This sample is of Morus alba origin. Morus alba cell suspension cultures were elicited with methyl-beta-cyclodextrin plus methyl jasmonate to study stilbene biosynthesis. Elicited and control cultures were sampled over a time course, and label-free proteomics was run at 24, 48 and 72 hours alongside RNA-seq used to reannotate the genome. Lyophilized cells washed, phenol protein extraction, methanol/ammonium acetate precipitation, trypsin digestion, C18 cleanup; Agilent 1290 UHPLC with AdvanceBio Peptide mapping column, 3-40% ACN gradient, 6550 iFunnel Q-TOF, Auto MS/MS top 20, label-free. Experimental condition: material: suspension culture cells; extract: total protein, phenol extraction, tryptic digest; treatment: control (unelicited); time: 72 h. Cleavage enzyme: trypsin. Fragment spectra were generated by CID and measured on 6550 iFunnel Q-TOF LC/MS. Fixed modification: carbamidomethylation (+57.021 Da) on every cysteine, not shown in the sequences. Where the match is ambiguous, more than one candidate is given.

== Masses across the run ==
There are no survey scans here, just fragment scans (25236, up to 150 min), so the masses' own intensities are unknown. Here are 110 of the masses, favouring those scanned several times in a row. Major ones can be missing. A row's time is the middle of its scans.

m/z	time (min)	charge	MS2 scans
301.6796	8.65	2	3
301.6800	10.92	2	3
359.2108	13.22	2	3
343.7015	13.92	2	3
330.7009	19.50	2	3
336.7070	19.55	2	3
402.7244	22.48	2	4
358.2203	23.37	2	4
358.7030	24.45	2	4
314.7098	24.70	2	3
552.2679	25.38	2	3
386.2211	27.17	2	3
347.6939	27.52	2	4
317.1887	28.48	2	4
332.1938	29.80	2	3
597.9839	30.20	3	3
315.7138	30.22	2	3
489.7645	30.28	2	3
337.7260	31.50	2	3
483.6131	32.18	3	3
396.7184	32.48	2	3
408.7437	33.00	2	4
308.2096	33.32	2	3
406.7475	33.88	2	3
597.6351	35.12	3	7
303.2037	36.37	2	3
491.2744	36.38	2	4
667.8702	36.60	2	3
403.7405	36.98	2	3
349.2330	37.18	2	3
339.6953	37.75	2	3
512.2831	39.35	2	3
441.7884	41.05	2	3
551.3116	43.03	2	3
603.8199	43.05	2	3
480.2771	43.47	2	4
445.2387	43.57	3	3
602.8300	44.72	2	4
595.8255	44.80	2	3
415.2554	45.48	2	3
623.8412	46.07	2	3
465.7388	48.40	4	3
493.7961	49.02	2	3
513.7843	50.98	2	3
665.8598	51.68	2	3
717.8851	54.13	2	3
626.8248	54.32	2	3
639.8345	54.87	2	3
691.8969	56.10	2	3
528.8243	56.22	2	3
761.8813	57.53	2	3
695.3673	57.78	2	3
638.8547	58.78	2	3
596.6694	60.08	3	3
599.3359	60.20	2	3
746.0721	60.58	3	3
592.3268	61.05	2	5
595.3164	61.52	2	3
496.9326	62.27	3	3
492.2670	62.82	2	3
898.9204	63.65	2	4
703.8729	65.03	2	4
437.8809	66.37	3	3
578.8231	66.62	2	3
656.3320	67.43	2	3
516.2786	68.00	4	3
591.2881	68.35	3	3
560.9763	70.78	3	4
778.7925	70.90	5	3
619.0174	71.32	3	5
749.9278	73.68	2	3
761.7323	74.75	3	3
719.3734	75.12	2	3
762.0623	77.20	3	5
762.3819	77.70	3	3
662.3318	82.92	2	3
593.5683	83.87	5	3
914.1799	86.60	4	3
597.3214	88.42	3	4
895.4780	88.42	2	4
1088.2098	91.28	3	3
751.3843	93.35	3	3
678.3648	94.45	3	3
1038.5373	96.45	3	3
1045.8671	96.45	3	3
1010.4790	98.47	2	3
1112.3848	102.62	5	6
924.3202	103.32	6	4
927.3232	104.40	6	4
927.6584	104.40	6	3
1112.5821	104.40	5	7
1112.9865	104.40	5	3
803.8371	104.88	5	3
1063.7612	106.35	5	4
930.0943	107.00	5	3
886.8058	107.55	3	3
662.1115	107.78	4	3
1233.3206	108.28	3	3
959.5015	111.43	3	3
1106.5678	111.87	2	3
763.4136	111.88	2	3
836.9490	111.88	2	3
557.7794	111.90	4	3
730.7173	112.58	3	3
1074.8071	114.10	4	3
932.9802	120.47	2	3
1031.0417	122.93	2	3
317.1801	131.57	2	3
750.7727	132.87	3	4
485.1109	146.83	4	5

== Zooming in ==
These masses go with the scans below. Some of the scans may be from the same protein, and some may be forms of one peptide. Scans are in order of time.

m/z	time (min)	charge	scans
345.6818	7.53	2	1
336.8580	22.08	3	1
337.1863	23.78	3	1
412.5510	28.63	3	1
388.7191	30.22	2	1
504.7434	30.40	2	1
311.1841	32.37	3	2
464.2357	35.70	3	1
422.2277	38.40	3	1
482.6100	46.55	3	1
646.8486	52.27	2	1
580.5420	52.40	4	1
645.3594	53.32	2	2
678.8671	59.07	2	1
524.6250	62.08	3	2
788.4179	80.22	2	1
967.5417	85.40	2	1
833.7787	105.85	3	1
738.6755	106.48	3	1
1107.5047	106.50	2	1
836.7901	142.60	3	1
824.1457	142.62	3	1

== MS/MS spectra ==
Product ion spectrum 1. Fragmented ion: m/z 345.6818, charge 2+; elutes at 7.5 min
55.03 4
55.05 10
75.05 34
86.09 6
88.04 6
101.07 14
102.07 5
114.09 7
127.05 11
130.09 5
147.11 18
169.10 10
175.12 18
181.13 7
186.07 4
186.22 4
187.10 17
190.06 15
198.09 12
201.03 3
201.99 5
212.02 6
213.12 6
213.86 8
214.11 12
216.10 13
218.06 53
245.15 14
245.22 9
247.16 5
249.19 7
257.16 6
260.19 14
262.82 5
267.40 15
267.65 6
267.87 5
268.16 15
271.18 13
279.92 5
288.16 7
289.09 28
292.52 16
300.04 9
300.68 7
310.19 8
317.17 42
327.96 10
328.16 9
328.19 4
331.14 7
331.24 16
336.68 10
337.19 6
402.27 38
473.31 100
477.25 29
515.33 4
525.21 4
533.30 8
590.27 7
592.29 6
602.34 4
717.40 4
Sequences that fit:
1. GCAAALK, probable
From: Adenosylhomocysteinase (L484_026840, W9R5W4, Morus notabilis)
Explained peaks: 147.11 = y1 +K | 260.19 = y2 +L | 331.24 = y3 +A | 402.27 = y4 +A | 473.31 = y5 +A | 317.17 = y6++ +C | 218.06 = b2 +GC | 289.09 = b3 +A | 130.09 = y1-NH3 | 190.06 = a2 | 336.68 = precursor-H2O++ | 86.09 = imm(L/I)

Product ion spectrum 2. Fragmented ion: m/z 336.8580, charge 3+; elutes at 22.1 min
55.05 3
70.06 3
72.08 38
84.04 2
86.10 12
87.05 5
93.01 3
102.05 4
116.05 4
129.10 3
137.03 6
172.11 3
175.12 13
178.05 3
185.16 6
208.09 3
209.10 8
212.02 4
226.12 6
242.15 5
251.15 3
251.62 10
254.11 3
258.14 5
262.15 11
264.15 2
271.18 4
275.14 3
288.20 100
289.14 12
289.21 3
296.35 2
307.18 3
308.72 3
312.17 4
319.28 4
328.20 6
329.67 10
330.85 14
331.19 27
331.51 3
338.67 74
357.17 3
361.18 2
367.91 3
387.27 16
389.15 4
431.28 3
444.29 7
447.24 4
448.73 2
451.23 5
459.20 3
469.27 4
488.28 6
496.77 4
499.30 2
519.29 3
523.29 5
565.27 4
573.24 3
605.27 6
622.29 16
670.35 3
Sequences that fit:
1. AHLENGVLR, confident
From: SHSP domain-containing protein (L484_016474, W9QR81, Morus notabilis)
Explained peaks: 175.12 = y1 +R | 288.20 = y2 +L | 387.27 = y3 +V | 444.29 = y4 +G | 469.27 = y8++ | 209.10 = b2 +AH | 451.23 = b4 +LE | 226.12 = b4++ | 565.27 = b5 +N | 622.29 = b6 +G | 361.18 = b7++ +V | 271.18 = y2-NH3 | 670.35 = y6-NH3 | 605.27 = b6-NH3 | 330.85 = precursor-H2O+++ | 331.19 = precursor-NH3+++ | 72.08 = imm(V) | 84.04 = imm(E-H2O) | 86.10 = imm(L/I) | 102.05 = imm(E)

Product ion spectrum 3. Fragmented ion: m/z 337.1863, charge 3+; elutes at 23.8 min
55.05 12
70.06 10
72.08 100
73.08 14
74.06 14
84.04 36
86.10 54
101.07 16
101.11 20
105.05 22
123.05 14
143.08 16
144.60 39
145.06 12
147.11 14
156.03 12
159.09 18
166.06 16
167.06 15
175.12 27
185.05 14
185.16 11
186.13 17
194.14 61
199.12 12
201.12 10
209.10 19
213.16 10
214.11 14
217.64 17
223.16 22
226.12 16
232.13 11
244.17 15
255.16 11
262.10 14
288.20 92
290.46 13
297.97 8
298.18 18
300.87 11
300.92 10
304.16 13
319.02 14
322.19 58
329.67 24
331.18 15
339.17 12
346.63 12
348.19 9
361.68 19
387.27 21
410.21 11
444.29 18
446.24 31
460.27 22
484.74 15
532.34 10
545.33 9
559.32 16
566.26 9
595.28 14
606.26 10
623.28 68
Relative to scan 2, the neutral mass is about 0.98 Da heavier. Shared peaks include that scan's b2, b4++, y1, y2, y3 and y4. Shifted by that mass, divided by the ion's charge: that scan's b5 to 566.26, b6 to 623.28, b7++ to 361.68.
Sequences that fit:
1. AHLEN[Deamidated]GVLR, probable
From: SHSP domain-containing protein (L484_016474, W9QR81, Morus notabilis)
Explained peaks: 175.12 = y1 +R | 288.20 = y2 +L | 144.60 = y2++ | 387.27 = y3 +V | 194.14 = y3++ | 444.29 = y4 +G | 559.32 = y5 +N[Deamidated] | 209.10 = b2 +AH | 105.05 = b2++ | 322.19 = b3 +L | 226.12 = b4++ +E | 566.26 = b5 +N[Deamidated] | 623.28 = b6 +G | 361.68 = b7++ +V | 331.18 = precursor-H2O+++ | 213.16 = internal-VL | 72.08 = imm(V) | 84.04 = imm(E-H2O) | 86.10 = imm(L/I) | 73.08 = imm(V) 13C

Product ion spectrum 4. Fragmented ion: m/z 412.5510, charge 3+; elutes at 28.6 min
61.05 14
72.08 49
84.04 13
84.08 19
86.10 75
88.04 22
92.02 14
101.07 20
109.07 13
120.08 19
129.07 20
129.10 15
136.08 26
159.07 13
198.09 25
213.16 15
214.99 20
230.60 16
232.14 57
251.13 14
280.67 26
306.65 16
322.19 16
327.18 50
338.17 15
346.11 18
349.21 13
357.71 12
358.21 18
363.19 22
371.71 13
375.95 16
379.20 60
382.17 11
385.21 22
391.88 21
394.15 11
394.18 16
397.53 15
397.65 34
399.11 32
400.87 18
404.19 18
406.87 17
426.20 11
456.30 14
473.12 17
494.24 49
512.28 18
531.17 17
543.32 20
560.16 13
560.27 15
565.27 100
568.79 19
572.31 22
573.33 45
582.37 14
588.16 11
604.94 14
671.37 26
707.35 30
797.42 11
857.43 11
Sequences that fit:
1. VKDLSQADFGR, confident
From: Adenosylhomocysteinase (L484_026840, W9R5W4, Morus notabilis)
Explained peaks: 232.14 = y2 +GR | 379.20 = y3 +F | 494.24 = y4 +D | 565.27 = y5 +A | 568.79 = y10++ | 543.32 = b5 | 671.37 = b6 +Q | 371.71 = b7++ +A | 857.43 = b8 +D | 338.17 = y6-H2O++ | 382.17 = y7-NH3++ | 560.27 = y10-NH3++ | 327.18 = b6-H2O++ | 363.19 = b7-NH3++ | 406.87 = precursor-NH3+++ | 72.08 = imm(V) | 84.04 = imm(Q-NH3) | 84.08 = imm(K-NH3) | 86.10 = imm(L/I) | 88.04 = imm(D) | 101.07 = imm(Q) | 120.08 = imm(F)

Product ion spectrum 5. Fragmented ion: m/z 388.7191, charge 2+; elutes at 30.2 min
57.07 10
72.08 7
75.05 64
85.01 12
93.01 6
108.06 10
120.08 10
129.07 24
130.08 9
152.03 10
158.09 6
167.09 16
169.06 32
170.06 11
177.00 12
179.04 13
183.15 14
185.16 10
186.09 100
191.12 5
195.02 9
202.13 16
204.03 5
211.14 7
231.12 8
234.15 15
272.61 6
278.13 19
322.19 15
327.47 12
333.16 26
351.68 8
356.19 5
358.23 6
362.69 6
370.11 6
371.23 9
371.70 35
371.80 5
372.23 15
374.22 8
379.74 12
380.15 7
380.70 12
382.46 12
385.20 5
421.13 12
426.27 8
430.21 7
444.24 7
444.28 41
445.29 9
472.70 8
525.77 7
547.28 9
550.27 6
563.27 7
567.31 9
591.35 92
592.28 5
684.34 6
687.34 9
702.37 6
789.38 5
Sequences that fit:
1. GQFPLSK, probable
From: Quinone oxidoreductase-like protein (L484_020497, W9S0M4, Morus notabilis)
Explained peaks: 234.15 = y2 +SK | 444.28 = y4 +PL | 591.35 = y5 +F | 186.09 = b2 +GQ | 333.16 = b3 +F | 430.21 = b4 +P | 130.08 = y1-NH3 | 426.27 = y4-H2O | 169.06 = b2-NH3 | 158.09 = a2 | 120.08 = imm(F)

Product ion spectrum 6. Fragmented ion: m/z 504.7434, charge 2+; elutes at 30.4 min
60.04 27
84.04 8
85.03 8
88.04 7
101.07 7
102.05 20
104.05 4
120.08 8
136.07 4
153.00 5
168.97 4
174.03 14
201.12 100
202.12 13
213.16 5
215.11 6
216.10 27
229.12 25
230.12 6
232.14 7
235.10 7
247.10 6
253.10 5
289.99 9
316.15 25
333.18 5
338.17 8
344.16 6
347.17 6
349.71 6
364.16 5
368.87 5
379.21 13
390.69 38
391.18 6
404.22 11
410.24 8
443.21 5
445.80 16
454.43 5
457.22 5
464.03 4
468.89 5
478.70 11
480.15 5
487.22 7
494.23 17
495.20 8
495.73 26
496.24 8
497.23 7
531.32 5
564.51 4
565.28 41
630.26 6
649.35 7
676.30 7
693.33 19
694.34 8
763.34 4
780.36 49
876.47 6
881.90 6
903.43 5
Compared with scan 4, the neutral mass is about 227.16 Da lighter. Recurring here: that scan's y2, y3, y4 and y5. Shifted by that mass: that scan's b5 to 316.15 (b3 here), b8 to 630.26 (b6 here).
Sequences that fit:
1. DLSQADFGR, confident
From: Adenosylhomocysteinase (L484_026840, W9R5W4, Morus notabilis)
Explained peaks: 232.14 = y2 +GR | 379.21 = y3 +F | 494.23 = y4 +D | 565.28 = y5 +A | 693.33 = y6 +Q | 347.17 = y6++ | 780.36 = y7 +S | 390.69 = y7++ | 229.12 = b2 +DL | 316.15 = b3 +S | 630.26 = b6 +QAD | 215.11 = y2-NH3 | 676.30 = y6-NH3 | 763.34 = y7-NH3 | 497.23 = b5-H2O | 201.12 = a2 | 495.73 = precursor-H2O++ | 216.10 = internal-SQ | 60.04 = imm(S) | 101.07 = imm(Q) | 120.08 = imm(F)

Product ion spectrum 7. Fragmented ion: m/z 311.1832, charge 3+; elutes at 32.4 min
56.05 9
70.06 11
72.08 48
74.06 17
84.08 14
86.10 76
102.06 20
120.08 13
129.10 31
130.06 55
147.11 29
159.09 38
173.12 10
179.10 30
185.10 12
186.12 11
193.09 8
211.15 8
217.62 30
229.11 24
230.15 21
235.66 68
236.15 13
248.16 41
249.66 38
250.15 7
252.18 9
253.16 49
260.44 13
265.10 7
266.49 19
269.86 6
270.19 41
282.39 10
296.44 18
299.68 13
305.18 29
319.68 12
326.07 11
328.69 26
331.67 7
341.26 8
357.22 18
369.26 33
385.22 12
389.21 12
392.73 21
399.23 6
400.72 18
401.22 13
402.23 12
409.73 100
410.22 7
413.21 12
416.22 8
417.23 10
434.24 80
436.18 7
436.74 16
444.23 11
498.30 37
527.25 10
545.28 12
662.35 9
Sequences that fit:
1. LRVEWTK, confident
From: Arginine/serine-rich-splicing factor RSP40 (L484_015733, W9S7E2, Morus notabilis)
Explained peaks: 147.11 = y1 +K | 248.16 = y2 +T | 434.24 = y3 +W | 217.62 = y3++ | 662.35 = y5 +VE | 409.73 = y6++ +R | 270.19 = b2 +LR | 369.26 = b3 +V | 498.30 = b4 +E | 249.66 = b4++ | 129.10 = y1-H2O | 230.15 = y2-H2O | 545.28 = y4-H2O | 400.72 = y6-H2O++ | 401.22 = y6-NH3++ | 252.18 = b2-H2O | 253.16 = b2-NH3 | 305.18 = precursor-H2O+++ | 72.08 = imm(V) | 84.08 = imm(K-NH3) | 86.10 = imm(L/I) | 102.06 = imm(E)

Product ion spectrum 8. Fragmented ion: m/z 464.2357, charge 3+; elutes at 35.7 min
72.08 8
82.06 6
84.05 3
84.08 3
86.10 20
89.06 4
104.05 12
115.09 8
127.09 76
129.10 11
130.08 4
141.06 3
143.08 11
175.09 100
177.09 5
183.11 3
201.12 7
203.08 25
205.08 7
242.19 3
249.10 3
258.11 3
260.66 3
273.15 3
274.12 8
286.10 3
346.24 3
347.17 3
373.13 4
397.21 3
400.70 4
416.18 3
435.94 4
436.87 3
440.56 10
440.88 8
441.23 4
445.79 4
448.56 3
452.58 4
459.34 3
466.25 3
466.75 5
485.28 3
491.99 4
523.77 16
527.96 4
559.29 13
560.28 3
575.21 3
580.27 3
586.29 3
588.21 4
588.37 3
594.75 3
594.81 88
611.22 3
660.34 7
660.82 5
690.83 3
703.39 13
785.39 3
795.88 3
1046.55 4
Sequences that fit:
1. AMAADDIDEIKAK, confident
From: Heat shock 70 kDa protein, mitochondrial (L484_014800, W9SKK5, Morus notabilis)
Explained peaks: 346.24 = y3 +KAK | 459.34 = y4 +I | 588.37 = y5 +E | 703.39 = y6 +D | 466.25 = y8++ +DI | 1046.55 = y9 +D | 523.77 = y9++ | 559.29 = y10++ +A | 594.81 = y11++ +A | 660.34 = y12++ +M | 440.56 = y12+++ | 203.08 = b2 +AM | 274.12 = b3 +A | 575.21 = b6 +ADD | 129.10 = y1-H2O | 130.08 = y1-NH3 | 201.12 = y2-NH3 | 586.29 = y11-NH3++ | 175.09 = a2 | 115.09 = internal-AA-CO | 143.08 = internal-AA | 242.19 = internal-IK | 84.08 = imm(K-NH3) | 86.10 = imm(L/I) | 104.05 = imm(M)

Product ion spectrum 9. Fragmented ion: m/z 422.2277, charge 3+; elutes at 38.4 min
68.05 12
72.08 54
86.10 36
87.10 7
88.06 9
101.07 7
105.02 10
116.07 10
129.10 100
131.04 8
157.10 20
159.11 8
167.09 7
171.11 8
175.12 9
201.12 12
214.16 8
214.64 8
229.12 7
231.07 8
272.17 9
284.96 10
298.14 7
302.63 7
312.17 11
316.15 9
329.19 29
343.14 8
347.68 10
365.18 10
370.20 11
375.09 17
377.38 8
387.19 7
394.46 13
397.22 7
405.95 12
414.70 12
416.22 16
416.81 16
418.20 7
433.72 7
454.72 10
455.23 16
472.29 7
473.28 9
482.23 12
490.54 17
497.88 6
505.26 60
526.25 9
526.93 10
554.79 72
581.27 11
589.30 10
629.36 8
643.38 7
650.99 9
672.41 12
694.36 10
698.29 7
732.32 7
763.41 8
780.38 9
Sequences that fit:
1. GVVTDVIHDPGR, confident
From: a variant or close relative of 60S ribosomal protein L8 (L484_026700, W9T0U7, Morus notabilis)
Explained peaks: 329.19 = y3 +PGR | 581.27 = y5 +HD | 694.36 = y6 +I | 347.68 = y6++ | 397.22 = y7++ +V | 454.72 = y8++ +D | 505.26 = y9++ +T | 554.79 = y10++ +V | 157.10 = b2 +GV | 312.17 = y3-NH3 | 129.10 = a2 | 416.22 = precursor-H2O+++ | 201.12 = internal-VT | 316.15 = internal-VTD | 72.08 = imm(V) | 86.10 = imm(L/I)

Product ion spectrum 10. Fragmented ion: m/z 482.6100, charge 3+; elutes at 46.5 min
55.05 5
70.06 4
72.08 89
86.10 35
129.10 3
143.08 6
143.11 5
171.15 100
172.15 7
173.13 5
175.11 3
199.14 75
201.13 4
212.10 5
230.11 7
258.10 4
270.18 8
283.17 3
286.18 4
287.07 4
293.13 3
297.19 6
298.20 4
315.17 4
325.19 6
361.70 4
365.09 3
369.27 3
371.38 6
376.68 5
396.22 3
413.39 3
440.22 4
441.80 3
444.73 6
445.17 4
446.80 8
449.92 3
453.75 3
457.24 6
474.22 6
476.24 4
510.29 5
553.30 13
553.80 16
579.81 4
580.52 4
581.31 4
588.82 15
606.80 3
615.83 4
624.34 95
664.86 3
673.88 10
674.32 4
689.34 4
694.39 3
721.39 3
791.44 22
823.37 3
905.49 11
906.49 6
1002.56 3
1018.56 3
Sequences that fit:
1. VVAASLNPIDYKR, confident
From: Quinone oxidoreductase-like protein (L484_020497, W9S0M4, Morus notabilis)
Explained peaks: 581.31 = y4 | 694.39 = y5 +I | 791.44 = y6 +P | 396.22 = y6++ | 905.49 = y7 +N | 1018.56 = y8 +L | 553.30 = y9++ +S | 588.82 = y10++ +A | 624.34 = y11++ +A | 673.88 = y12++ +V | 199.14 = b2 +VV | 270.18 = b3 +A | 286.18 = y2-NH3 | 444.73 = y7-NH3++ | 579.81 = y10-H2O++ | 615.83 = y11-NH3++ | 664.86 = y12-H2O++ | 171.15 = a2 | 143.08 = internal-AA | 201.13 = internal-SL | 212.10 = internal-NP | 230.11 = internal-AAS | 70.06 = imm(P) | 72.08 = imm(V) | 86.10 = imm(L/I)

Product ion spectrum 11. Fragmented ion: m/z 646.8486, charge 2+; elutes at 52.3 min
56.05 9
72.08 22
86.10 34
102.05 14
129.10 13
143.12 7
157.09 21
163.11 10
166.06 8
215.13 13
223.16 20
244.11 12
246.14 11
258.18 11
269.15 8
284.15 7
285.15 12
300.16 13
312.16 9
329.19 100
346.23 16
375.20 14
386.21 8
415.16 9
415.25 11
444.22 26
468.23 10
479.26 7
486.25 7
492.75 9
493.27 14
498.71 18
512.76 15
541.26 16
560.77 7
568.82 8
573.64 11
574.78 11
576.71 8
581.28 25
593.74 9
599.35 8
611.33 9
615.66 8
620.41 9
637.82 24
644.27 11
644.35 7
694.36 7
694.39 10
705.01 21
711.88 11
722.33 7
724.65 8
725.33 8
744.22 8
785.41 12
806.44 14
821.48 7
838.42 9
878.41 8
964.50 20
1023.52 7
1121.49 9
Sequences that fit:
1. GVITDIIHDPGR, confident
From: 60S ribosomal protein L8 (L484_026700, W9T0U7, Morus notabilis)
Explained peaks: 329.19 = y3 +PGR | 444.22 = y4 +D | 581.28 = y5 +H | 694.36 = y6 +I | 1023.52 = y9 +TDI | 157.09 = b2 +GV | 486.25 = b5 +ITD | 599.35 = b6 +I | 964.50 = b9 +IHD | 129.10 = a2 | 479.26 = internal-DIIH | 72.08 = imm(V) | 86.10 = imm(L/I)

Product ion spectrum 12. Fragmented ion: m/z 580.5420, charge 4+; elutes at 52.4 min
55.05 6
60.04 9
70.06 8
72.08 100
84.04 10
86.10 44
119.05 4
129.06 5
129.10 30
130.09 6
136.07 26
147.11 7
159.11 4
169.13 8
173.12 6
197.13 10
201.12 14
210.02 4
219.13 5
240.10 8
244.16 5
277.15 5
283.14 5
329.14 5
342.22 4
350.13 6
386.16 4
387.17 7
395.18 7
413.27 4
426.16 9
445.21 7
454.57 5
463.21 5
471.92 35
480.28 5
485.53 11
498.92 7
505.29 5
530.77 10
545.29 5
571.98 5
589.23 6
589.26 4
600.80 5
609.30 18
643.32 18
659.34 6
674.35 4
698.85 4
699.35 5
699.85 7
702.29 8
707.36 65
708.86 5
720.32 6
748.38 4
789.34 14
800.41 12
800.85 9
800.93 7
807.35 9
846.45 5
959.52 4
Sequences that fit:
1. EQADYISVPVEGPYKPAHYR, probable
From: Adenosylhomocysteinase (L484_026840, W9R5W4, Morus notabilis)
Explained peaks: 643.32 = y5 | 609.30 = y10++ | 707.36 = y12++ +PV | 471.92 = y12+++ | 800.41 = y14++ +SV | 329.14 = b3 +EQA | 720.32 = b6 +DYI | 807.35 = b7 +S | 600.80 = y10-NH3++ | 698.85 = y12-NH3++ | 748.38 = y13-NH3++ | 240.10 = b2-H2O | 426.16 = b4-H2O | 589.23 = b5-H2O | 789.34 = b7-H2O | 169.13 = internal-VP-CO | 197.13 = internal-VP | 201.12 = internal-IS | 277.15 = internal-YI | 350.13 = internal-ADY | 60.04 = imm(S) | 70.06 = imm(P) | 72.08 = imm(V) | 86.10 = imm(L/I) | 136.07 = imm(Y) | 699.35 = y12-NH3++ 13C | 699.85 = y12-NH3++ 13C2

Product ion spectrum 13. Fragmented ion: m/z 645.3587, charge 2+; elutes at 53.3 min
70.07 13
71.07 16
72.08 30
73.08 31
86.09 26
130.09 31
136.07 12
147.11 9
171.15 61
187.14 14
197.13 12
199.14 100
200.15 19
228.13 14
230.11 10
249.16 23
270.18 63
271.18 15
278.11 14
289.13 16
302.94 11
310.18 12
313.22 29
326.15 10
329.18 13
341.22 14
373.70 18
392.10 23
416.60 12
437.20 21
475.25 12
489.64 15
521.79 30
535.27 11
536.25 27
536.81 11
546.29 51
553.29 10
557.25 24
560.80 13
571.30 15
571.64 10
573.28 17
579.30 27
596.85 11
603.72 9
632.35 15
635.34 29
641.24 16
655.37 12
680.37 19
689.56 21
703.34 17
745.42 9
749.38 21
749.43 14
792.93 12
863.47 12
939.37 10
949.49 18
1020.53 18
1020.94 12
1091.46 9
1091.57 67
Compared with scan 10, the neutral mass is about 156.11 Da lighter. Shared peaks include that scan's b2 and b3. Moved by the same mass, divided by the ion's charge: scan 10's y6 to 635.34 (y5 here), y7 to 749.38 (y6 here), y9++ to 475.25 (y8++ here), y11++ to 546.29 (y10++ here).
Sequences that fit:
1. VVAASLNPIDYK, confident
From: Quinone oxidoreductase-like protein (L484_020497, W9S0M4, Morus notabilis)
Explained peaks: 147.11 = y1 +K | 635.34 = y5 | 749.38 = y6 +N | 949.49 = y8 +SL | 475.25 = y8++ | 1020.53 = y9 +A | 1091.57 = y10 +A | 546.29 = y10++ | 199.14 = b2 +VV | 270.18 = b3 +A | 341.22 = b4 +A | 655.37 = b7 +SLN | 130.09 = y1-NH3 | 171.15 = a2 | 313.22 = a4 | 228.13 = internal-LN | 230.11 = internal-AAS | 329.18 = internal-VAAS | 70.07 = imm(P) | 72.08 = imm(V) | 86.09 = imm(L/I) | 136.07 = imm(Y)

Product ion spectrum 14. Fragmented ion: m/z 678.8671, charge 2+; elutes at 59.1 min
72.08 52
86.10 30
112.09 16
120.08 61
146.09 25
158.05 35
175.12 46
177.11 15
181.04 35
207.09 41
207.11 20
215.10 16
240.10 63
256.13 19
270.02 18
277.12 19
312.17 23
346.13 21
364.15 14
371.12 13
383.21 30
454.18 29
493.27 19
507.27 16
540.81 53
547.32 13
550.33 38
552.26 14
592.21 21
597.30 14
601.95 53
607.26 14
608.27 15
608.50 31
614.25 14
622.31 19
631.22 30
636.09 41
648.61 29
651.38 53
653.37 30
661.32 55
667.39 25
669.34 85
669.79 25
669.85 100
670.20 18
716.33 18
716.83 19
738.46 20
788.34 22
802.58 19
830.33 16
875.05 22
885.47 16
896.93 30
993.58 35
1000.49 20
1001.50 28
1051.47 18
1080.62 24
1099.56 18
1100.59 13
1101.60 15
Sequences that fit:
1. FESLVNHLIER, probable
From: Heat shock 70 kDa protein, mitochondrial (L484_014800, W9SKK5, Morus notabilis)
Explained peaks: 175.12 = y1 +R | 667.39 = y5 | 993.58 = y8 +LVN | 1080.62 = y9 +S | 540.81 = y9++ | 277.12 = b2 +FE | 364.15 = b3 +S | 346.13 = b3-H2O | 72.08 = imm(V) | 86.10 = imm(L/I) | 112.09 = imm(R-NH3) | 120.08 = imm(F)

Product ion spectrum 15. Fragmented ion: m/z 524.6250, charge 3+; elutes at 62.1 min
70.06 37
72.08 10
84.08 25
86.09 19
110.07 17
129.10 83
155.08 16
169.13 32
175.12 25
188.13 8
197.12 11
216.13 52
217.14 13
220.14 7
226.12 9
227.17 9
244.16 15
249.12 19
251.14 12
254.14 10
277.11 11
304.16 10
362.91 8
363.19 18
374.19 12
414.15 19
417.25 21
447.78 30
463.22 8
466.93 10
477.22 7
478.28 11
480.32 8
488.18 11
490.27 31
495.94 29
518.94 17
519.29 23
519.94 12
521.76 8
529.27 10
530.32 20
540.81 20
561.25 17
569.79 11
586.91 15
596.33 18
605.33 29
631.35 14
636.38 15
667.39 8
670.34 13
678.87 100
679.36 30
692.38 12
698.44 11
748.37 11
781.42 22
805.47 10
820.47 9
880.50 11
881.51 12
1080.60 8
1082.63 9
Relative to scan 14, the neutral mass is about 215.13 Da heavier. Recurring here: scan 14's y1, y5, y9 and y9++.
Sequences that fit:
1. SKFESLVNHLIER, confident
From: Heat shock 70 kDa protein, mitochondrial (L484_014800, W9SKK5, Morus notabilis)
Explained peaks: 175.12 = y1 +R | 304.16 = y2 +E | 417.25 = y3 +I | 530.32 = y4 +L | 667.39 = y5 +H | 781.42 = y6 +N | 880.50 = y7 +V | 1080.60 = y9 +SL | 540.81 = y9++ | 605.33 = y10++ +E | 678.87 = y11++ +F | 216.13 = b2 +SK | 521.76 = b9++ | 596.33 = y10-H2O++ | 670.34 = y11-NH3++ | 569.79 = b10-NH3++ | 518.94 = precursor-NH3+++ | 478.28 = internal-NHLI | 72.08 = imm(V) | 86.09 = imm(L/I) | 881.51 = y7 13C

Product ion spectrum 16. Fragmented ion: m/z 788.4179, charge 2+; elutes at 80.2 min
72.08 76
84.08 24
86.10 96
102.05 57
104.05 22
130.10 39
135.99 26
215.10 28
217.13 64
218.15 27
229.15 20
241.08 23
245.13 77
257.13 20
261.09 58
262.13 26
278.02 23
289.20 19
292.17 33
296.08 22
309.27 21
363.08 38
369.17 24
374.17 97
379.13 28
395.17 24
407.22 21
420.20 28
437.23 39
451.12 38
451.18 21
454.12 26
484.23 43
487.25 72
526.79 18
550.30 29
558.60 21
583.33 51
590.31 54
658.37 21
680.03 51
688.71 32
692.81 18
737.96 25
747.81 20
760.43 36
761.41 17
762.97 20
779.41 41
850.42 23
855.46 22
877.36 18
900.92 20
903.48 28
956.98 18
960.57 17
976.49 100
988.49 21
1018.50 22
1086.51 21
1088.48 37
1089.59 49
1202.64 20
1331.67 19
Sequences that fit:
1. LMELLSEGLGLESGK, confident
From: 1-aminocyclopropane-1-carboxylate oxidase-1-like protein (L484_019158, W9RGR3, Morus notabilis)
Explained peaks: 420.20 = y4 | 590.31 = y6 +GL | 760.43 = y8 +GL | 976.49 = y10 +SE | 1089.59 = y11 +L | 245.13 = b2 +LM | 374.17 = b3 +E | 487.25 = b4 +L | 779.41 = precursor-H2O++ | 86.10 = imm(L/I) | 104.05 = imm(M)

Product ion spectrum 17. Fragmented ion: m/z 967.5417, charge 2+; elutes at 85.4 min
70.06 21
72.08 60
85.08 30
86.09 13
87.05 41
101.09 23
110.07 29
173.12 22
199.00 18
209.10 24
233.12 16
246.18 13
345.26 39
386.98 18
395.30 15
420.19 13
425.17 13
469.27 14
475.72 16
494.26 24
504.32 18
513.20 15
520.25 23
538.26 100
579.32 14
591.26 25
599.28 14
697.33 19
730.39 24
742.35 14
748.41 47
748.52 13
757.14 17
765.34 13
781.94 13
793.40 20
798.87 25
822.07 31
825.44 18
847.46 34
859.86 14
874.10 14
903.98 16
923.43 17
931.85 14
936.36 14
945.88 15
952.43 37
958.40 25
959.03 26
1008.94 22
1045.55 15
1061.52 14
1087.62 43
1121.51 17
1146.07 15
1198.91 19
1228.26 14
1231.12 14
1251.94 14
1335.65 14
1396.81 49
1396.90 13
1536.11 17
Sequences that fit:
1. HADTLPIVPGFDVAGVVVK, probable
From: Quinone oxidoreductase-like protein (L484_020497, W9S0M4, Morus notabilis)
Explained peaks: 246.18 = y2 +VK | 1087.62 = y11 | 1396.81 = y14 +PIV | 425.17 = b4 | 538.26 = b5 +L | 748.41 = b7 +PI | 847.46 = b8 +V | 520.25 = b5-H2O | 730.39 = b7-H2O | 959.03 = precursor-NH3++ | 70.06 = imm(P) | 72.08 = imm(V) | 110.07 = imm(H)

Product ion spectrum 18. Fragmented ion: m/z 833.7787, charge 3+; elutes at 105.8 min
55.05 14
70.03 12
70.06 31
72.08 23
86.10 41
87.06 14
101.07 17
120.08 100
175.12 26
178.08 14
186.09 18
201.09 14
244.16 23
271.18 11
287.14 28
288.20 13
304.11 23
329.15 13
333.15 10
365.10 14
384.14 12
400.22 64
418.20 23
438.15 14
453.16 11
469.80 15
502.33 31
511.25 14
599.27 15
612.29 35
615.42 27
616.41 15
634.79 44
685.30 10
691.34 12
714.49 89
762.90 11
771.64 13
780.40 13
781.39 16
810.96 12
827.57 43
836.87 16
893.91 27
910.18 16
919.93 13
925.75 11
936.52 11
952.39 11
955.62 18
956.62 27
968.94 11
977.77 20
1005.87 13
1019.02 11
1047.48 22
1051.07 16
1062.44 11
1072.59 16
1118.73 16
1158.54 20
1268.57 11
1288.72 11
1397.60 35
Sequences that fit:
1. TGKLPDPASTDNAEFQIVLTIIR, probable
From: Adenosylhomocysteinase (L484_026840, W9R5W4, Morus notabilis)
Explained peaks: 175.12 = y1 +R | 288.20 = y2 +I | 502.33 = y4 +TI | 615.42 = y5 +L | 714.49 = y6 +V | 827.57 = y7 +I | 955.62 = y8 +Q | 634.79 = b13++ | 469.80 = y8-NH3++ | 304.11 = internal-STD | 70.06 = imm(P) | 72.08 = imm(V) | 86.10 = imm(L/I) | 87.06 = imm(N) | 120.08 = imm(F)

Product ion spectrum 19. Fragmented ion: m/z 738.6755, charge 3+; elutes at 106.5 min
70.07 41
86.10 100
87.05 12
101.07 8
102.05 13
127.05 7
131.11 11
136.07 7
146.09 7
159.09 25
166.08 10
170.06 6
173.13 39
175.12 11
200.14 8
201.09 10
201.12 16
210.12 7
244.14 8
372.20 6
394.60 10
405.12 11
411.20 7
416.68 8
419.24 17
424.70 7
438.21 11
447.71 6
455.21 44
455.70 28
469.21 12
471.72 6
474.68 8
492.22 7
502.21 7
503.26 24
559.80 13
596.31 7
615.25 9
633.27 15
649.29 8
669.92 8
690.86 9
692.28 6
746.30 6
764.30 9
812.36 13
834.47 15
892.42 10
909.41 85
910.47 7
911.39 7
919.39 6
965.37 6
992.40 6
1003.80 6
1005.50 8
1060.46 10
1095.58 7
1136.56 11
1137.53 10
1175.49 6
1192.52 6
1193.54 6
Sequences that fit:
1. SLWDMMNSINLPYDDPFR, confident
From: SHSP domain-containing protein (L484_016474, W9QR81, Morus notabilis)
Explained peaks: 175.12 = y1 +R | 419.24 = y3 +PF | 210.12 = y3++ | 649.29 = y5 +DD | 812.36 = y6 +Y | 909.41 = y7 +P | 455.21 = y7++ | 1136.56 = y9 +NL | 201.12 = b2 +SL | 633.27 = b5 +WDM | 764.30 = b6 +M | 965.37 = b8 +NS | 1192.52 = b10 +IN | 615.25 = b5-H2O | 746.30 = b6-H2O | 1060.46 = b9-H2O | 1175.49 = b10-NH3 | 173.13 = a2 | 70.07 = imm(P) | 86.10 = imm(L/I) | 87.05 = imm(N) | 136.07 = imm(Y) | 159.09 = imm(W)
Apparently also in the isolation window: GDGVHLNQALINFGLQFLEK (3+), giving 834.47 = y7 | 892.42 = b9 | 1005.50 = b10 | 1095.58 = y9

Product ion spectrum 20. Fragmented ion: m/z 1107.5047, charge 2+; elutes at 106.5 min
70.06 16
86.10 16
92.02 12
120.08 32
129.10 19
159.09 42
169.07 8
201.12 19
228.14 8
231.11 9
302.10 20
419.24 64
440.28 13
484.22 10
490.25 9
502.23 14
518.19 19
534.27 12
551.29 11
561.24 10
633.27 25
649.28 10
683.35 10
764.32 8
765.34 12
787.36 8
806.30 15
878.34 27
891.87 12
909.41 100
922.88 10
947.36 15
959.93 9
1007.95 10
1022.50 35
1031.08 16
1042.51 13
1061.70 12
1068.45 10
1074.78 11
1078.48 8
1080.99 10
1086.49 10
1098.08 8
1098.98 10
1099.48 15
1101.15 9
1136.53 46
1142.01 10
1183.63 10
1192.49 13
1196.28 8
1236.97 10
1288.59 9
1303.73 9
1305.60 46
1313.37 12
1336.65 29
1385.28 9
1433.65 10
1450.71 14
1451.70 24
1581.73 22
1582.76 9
Same neutral mass as scan 19, in a different charge state and at about the same time. Recurring here: that scan's b2, b5, b10, y3, y5, y7 and y9.
Sequences that fit:
1. SLWDMMNSINLPYDDPFR, confident
From: SHSP domain-containing protein (L484_016474, W9QR81, Morus notabilis)
Explained peaks: 419.24 = y3 +PFR | 534.27 = y4 +D | 649.28 = y5 +D | 909.41 = y7 +PY | 1022.50 = y8 +L | 1136.53 = y9 +N | 1336.65 = y11 +SI | 1450.71 = y12 +N | 1581.73 = y13 +M | 201.12 = b2 +SL | 502.23 = b4 +WD | 633.27 = b5 +M | 764.32 = b6 +M | 878.34 = b7 +N | 1078.48 = b9 +SI | 1192.49 = b10 +N | 1305.60 = b11 +L | 1433.65 = y12-NH3 | 484.22 = b4-H2O | 947.36 = b8-H2O | 1288.59 = b11-NH3 | 1098.98 = precursor-NH3++ | 70.06 = imm(P) | 86.10 = imm(L/I) | 120.08 = imm(F) | 159.09 = imm(W) | 1099.48 = precursor-NH3++ 13C

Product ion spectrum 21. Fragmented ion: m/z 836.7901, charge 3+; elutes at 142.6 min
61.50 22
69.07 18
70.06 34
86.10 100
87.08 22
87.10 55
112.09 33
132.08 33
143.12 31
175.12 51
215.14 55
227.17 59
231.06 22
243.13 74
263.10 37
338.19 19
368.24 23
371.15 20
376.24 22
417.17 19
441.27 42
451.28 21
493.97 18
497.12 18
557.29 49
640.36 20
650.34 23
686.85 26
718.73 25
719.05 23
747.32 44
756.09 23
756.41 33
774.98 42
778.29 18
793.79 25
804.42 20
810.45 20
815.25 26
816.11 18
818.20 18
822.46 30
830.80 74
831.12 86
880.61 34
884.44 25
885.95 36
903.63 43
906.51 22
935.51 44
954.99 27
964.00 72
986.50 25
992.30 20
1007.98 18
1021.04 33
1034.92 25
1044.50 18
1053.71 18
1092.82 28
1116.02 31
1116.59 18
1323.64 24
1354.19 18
Sequences that fit: unassigned

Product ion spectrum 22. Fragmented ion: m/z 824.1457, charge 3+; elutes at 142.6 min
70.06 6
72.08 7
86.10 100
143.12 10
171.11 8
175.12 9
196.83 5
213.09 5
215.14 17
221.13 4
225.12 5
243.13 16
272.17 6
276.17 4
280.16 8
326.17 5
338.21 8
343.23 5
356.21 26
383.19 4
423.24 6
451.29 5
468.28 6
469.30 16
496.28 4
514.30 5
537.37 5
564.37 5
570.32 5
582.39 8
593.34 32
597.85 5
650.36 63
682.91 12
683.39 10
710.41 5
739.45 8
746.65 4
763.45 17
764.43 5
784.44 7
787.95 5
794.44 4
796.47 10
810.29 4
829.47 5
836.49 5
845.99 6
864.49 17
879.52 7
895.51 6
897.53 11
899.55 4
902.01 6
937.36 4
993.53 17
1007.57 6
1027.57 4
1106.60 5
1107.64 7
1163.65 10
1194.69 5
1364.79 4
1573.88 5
Sequences that fit:
1. ELLLLDVTPLSLGIETLGGIFTR, confident
From: Heat shock 70 kDa protein, mitochondrial (L484_014800, W9SKK5, Morus notabilis)
Explained peaks: 175.12 = y1 +R | 276.17 = y2 +T | 423.24 = y3 +F | 593.34 = y5 +GI | 650.36 = y6 +G | 763.45 = y7 +L | 864.49 = y8 +T | 993.53 = y9 +E | 1106.60 = y10 +I | 1163.65 = y11 +G | 1573.88 = y15 | 243.13 = b2 +EL | 356.21 = b3 +L | 469.30 = b4 +L | 582.39 = b5 +L | 796.47 = b7 +DV | 897.53 = b8 +T | 1194.69 = b11 +PLS | 1364.79 = b13 +LG | 829.47 = y16-NH3++ | 225.12 = b2-H2O | 338.21 = b3-H2O | 451.29 = b4-H2O | 564.37 = b5-H2O | 879.52 = b8-H2O | 215.14 = a2 | 143.12 = internal-LG-CO | 171.11 = internal-LG | 468.28 = internal-PLSLG | 70.06 = imm(P) | 72.08 = imm(V) | 86.10 = imm(L/I)

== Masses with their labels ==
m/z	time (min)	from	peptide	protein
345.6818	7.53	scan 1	GCAAALK	Adenosylhomocysteinase (W9R5W4)
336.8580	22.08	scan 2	AHLENGVLR	SHSP domain-containing protein (W9QR81)
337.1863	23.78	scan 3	AHLEN[Deamidated]GVLR	SHSP domain-containing protein (W9QR81)
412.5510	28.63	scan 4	VKDLSQADFGR	Adenosylhomocysteinase (W9R5W4)
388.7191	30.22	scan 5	GQFPLSK	Quinone oxidoreductase-like protein (W9S0M4)
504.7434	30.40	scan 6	DLSQADFGR	Adenosylhomocysteinase (W9R5W4)
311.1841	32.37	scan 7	LRVEWTK	Arginine/serine-rich-splicing factor RSP40 (W9S7E2)
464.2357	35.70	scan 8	AMAADDIDEIKAK	Heat shock 70 kDa protein, mitochondrial (W9SKK5)
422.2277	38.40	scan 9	GVVTDVIHDPGR	a variant or close relative of 60S ribosomal protein L8 (W9T0U7)
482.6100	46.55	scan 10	VVAASLNPIDYKR	Quinone oxidoreductase-like protein (W9S0M4)
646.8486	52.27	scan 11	GVITDIIHDPGR	60S ribosomal protein L8 (W9T0U7)
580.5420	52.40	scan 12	EQADYISVPVEGPYKPAHYR	Adenosylhomocysteinase (W9R5W4)
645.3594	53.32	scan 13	VVAASLNPIDYK	Quinone oxidoreductase-like protein (W9S0M4)
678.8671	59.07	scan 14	FESLVNHLIER	Heat shock 70 kDa protein, mitochondrial (W9SKK5)
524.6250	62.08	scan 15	SKFESLVNHLIER	Heat shock 70 kDa protein, mitochondrial (W9SKK5)
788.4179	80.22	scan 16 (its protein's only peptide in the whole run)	LMELLSEGLGLESGK	1-aminocyclopropane-1-carboxylate oxidase-1-like protein (W9RGR3) (rests on one peptide)
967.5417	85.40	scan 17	HADTLPIVPGFDVAGVVVK	Quinone oxidoreductase-like protein (W9S0M4)
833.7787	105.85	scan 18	TGKLPDPASTDNAEFQIVLTIIR	Adenosylhomocysteinase (W9R5W4)
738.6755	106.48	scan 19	SLWDMMNSINLPYDDPFR	SHSP domain-containing protein (W9QR81)
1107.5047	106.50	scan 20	SLWDMMNSINLPYDDPFR	SHSP domain-containing protein (W9QR81)
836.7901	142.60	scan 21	unknown	-
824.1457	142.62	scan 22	ELLLLDVTPLSLGIETLGGIFTR	Heat shock 70 kDa protein, mitochondrial (W9SKK5)

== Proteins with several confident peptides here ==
- Scans 1, 4, 6, 12 and 18: 5 peptides of Adenosylhomocysteinase (L484_026840, W9R5W4, Morus notabilis). These scans cover residues 16-26, 160-182, 276-282 and 465-484 of its 485 residues.
- Scans 2, 3, 19 and 20: 2 peptides of SHSP domain-containing protein (L484_016474, W9QR81, Morus notabilis). These scans cover residues 32-49 and 150-158 of its 194 residues.
- Scans 5, 10, 13 and 17: 4 peptides of Quinone oxidoreductase-like protein (L484_020497, W9S0M4, Morus notabilis). These scans cover residues 51-63, 70-88 and 294-300 of its 323 residues.
- Scans 8, 14, 15 and 22: 4 peptides of Heat shock 70 kDa protein, mitochondrial (L484_014800, W9SKK5, Morus notabilis). These scans cover residues 341-353, 426-448 and 613-625 of its 669 residues.
- Scans 9 and 11: 2 peptides of 60S ribosomal protein L8 (L484_026700, W9T0U7, Morus notabilis) or of its close relatives.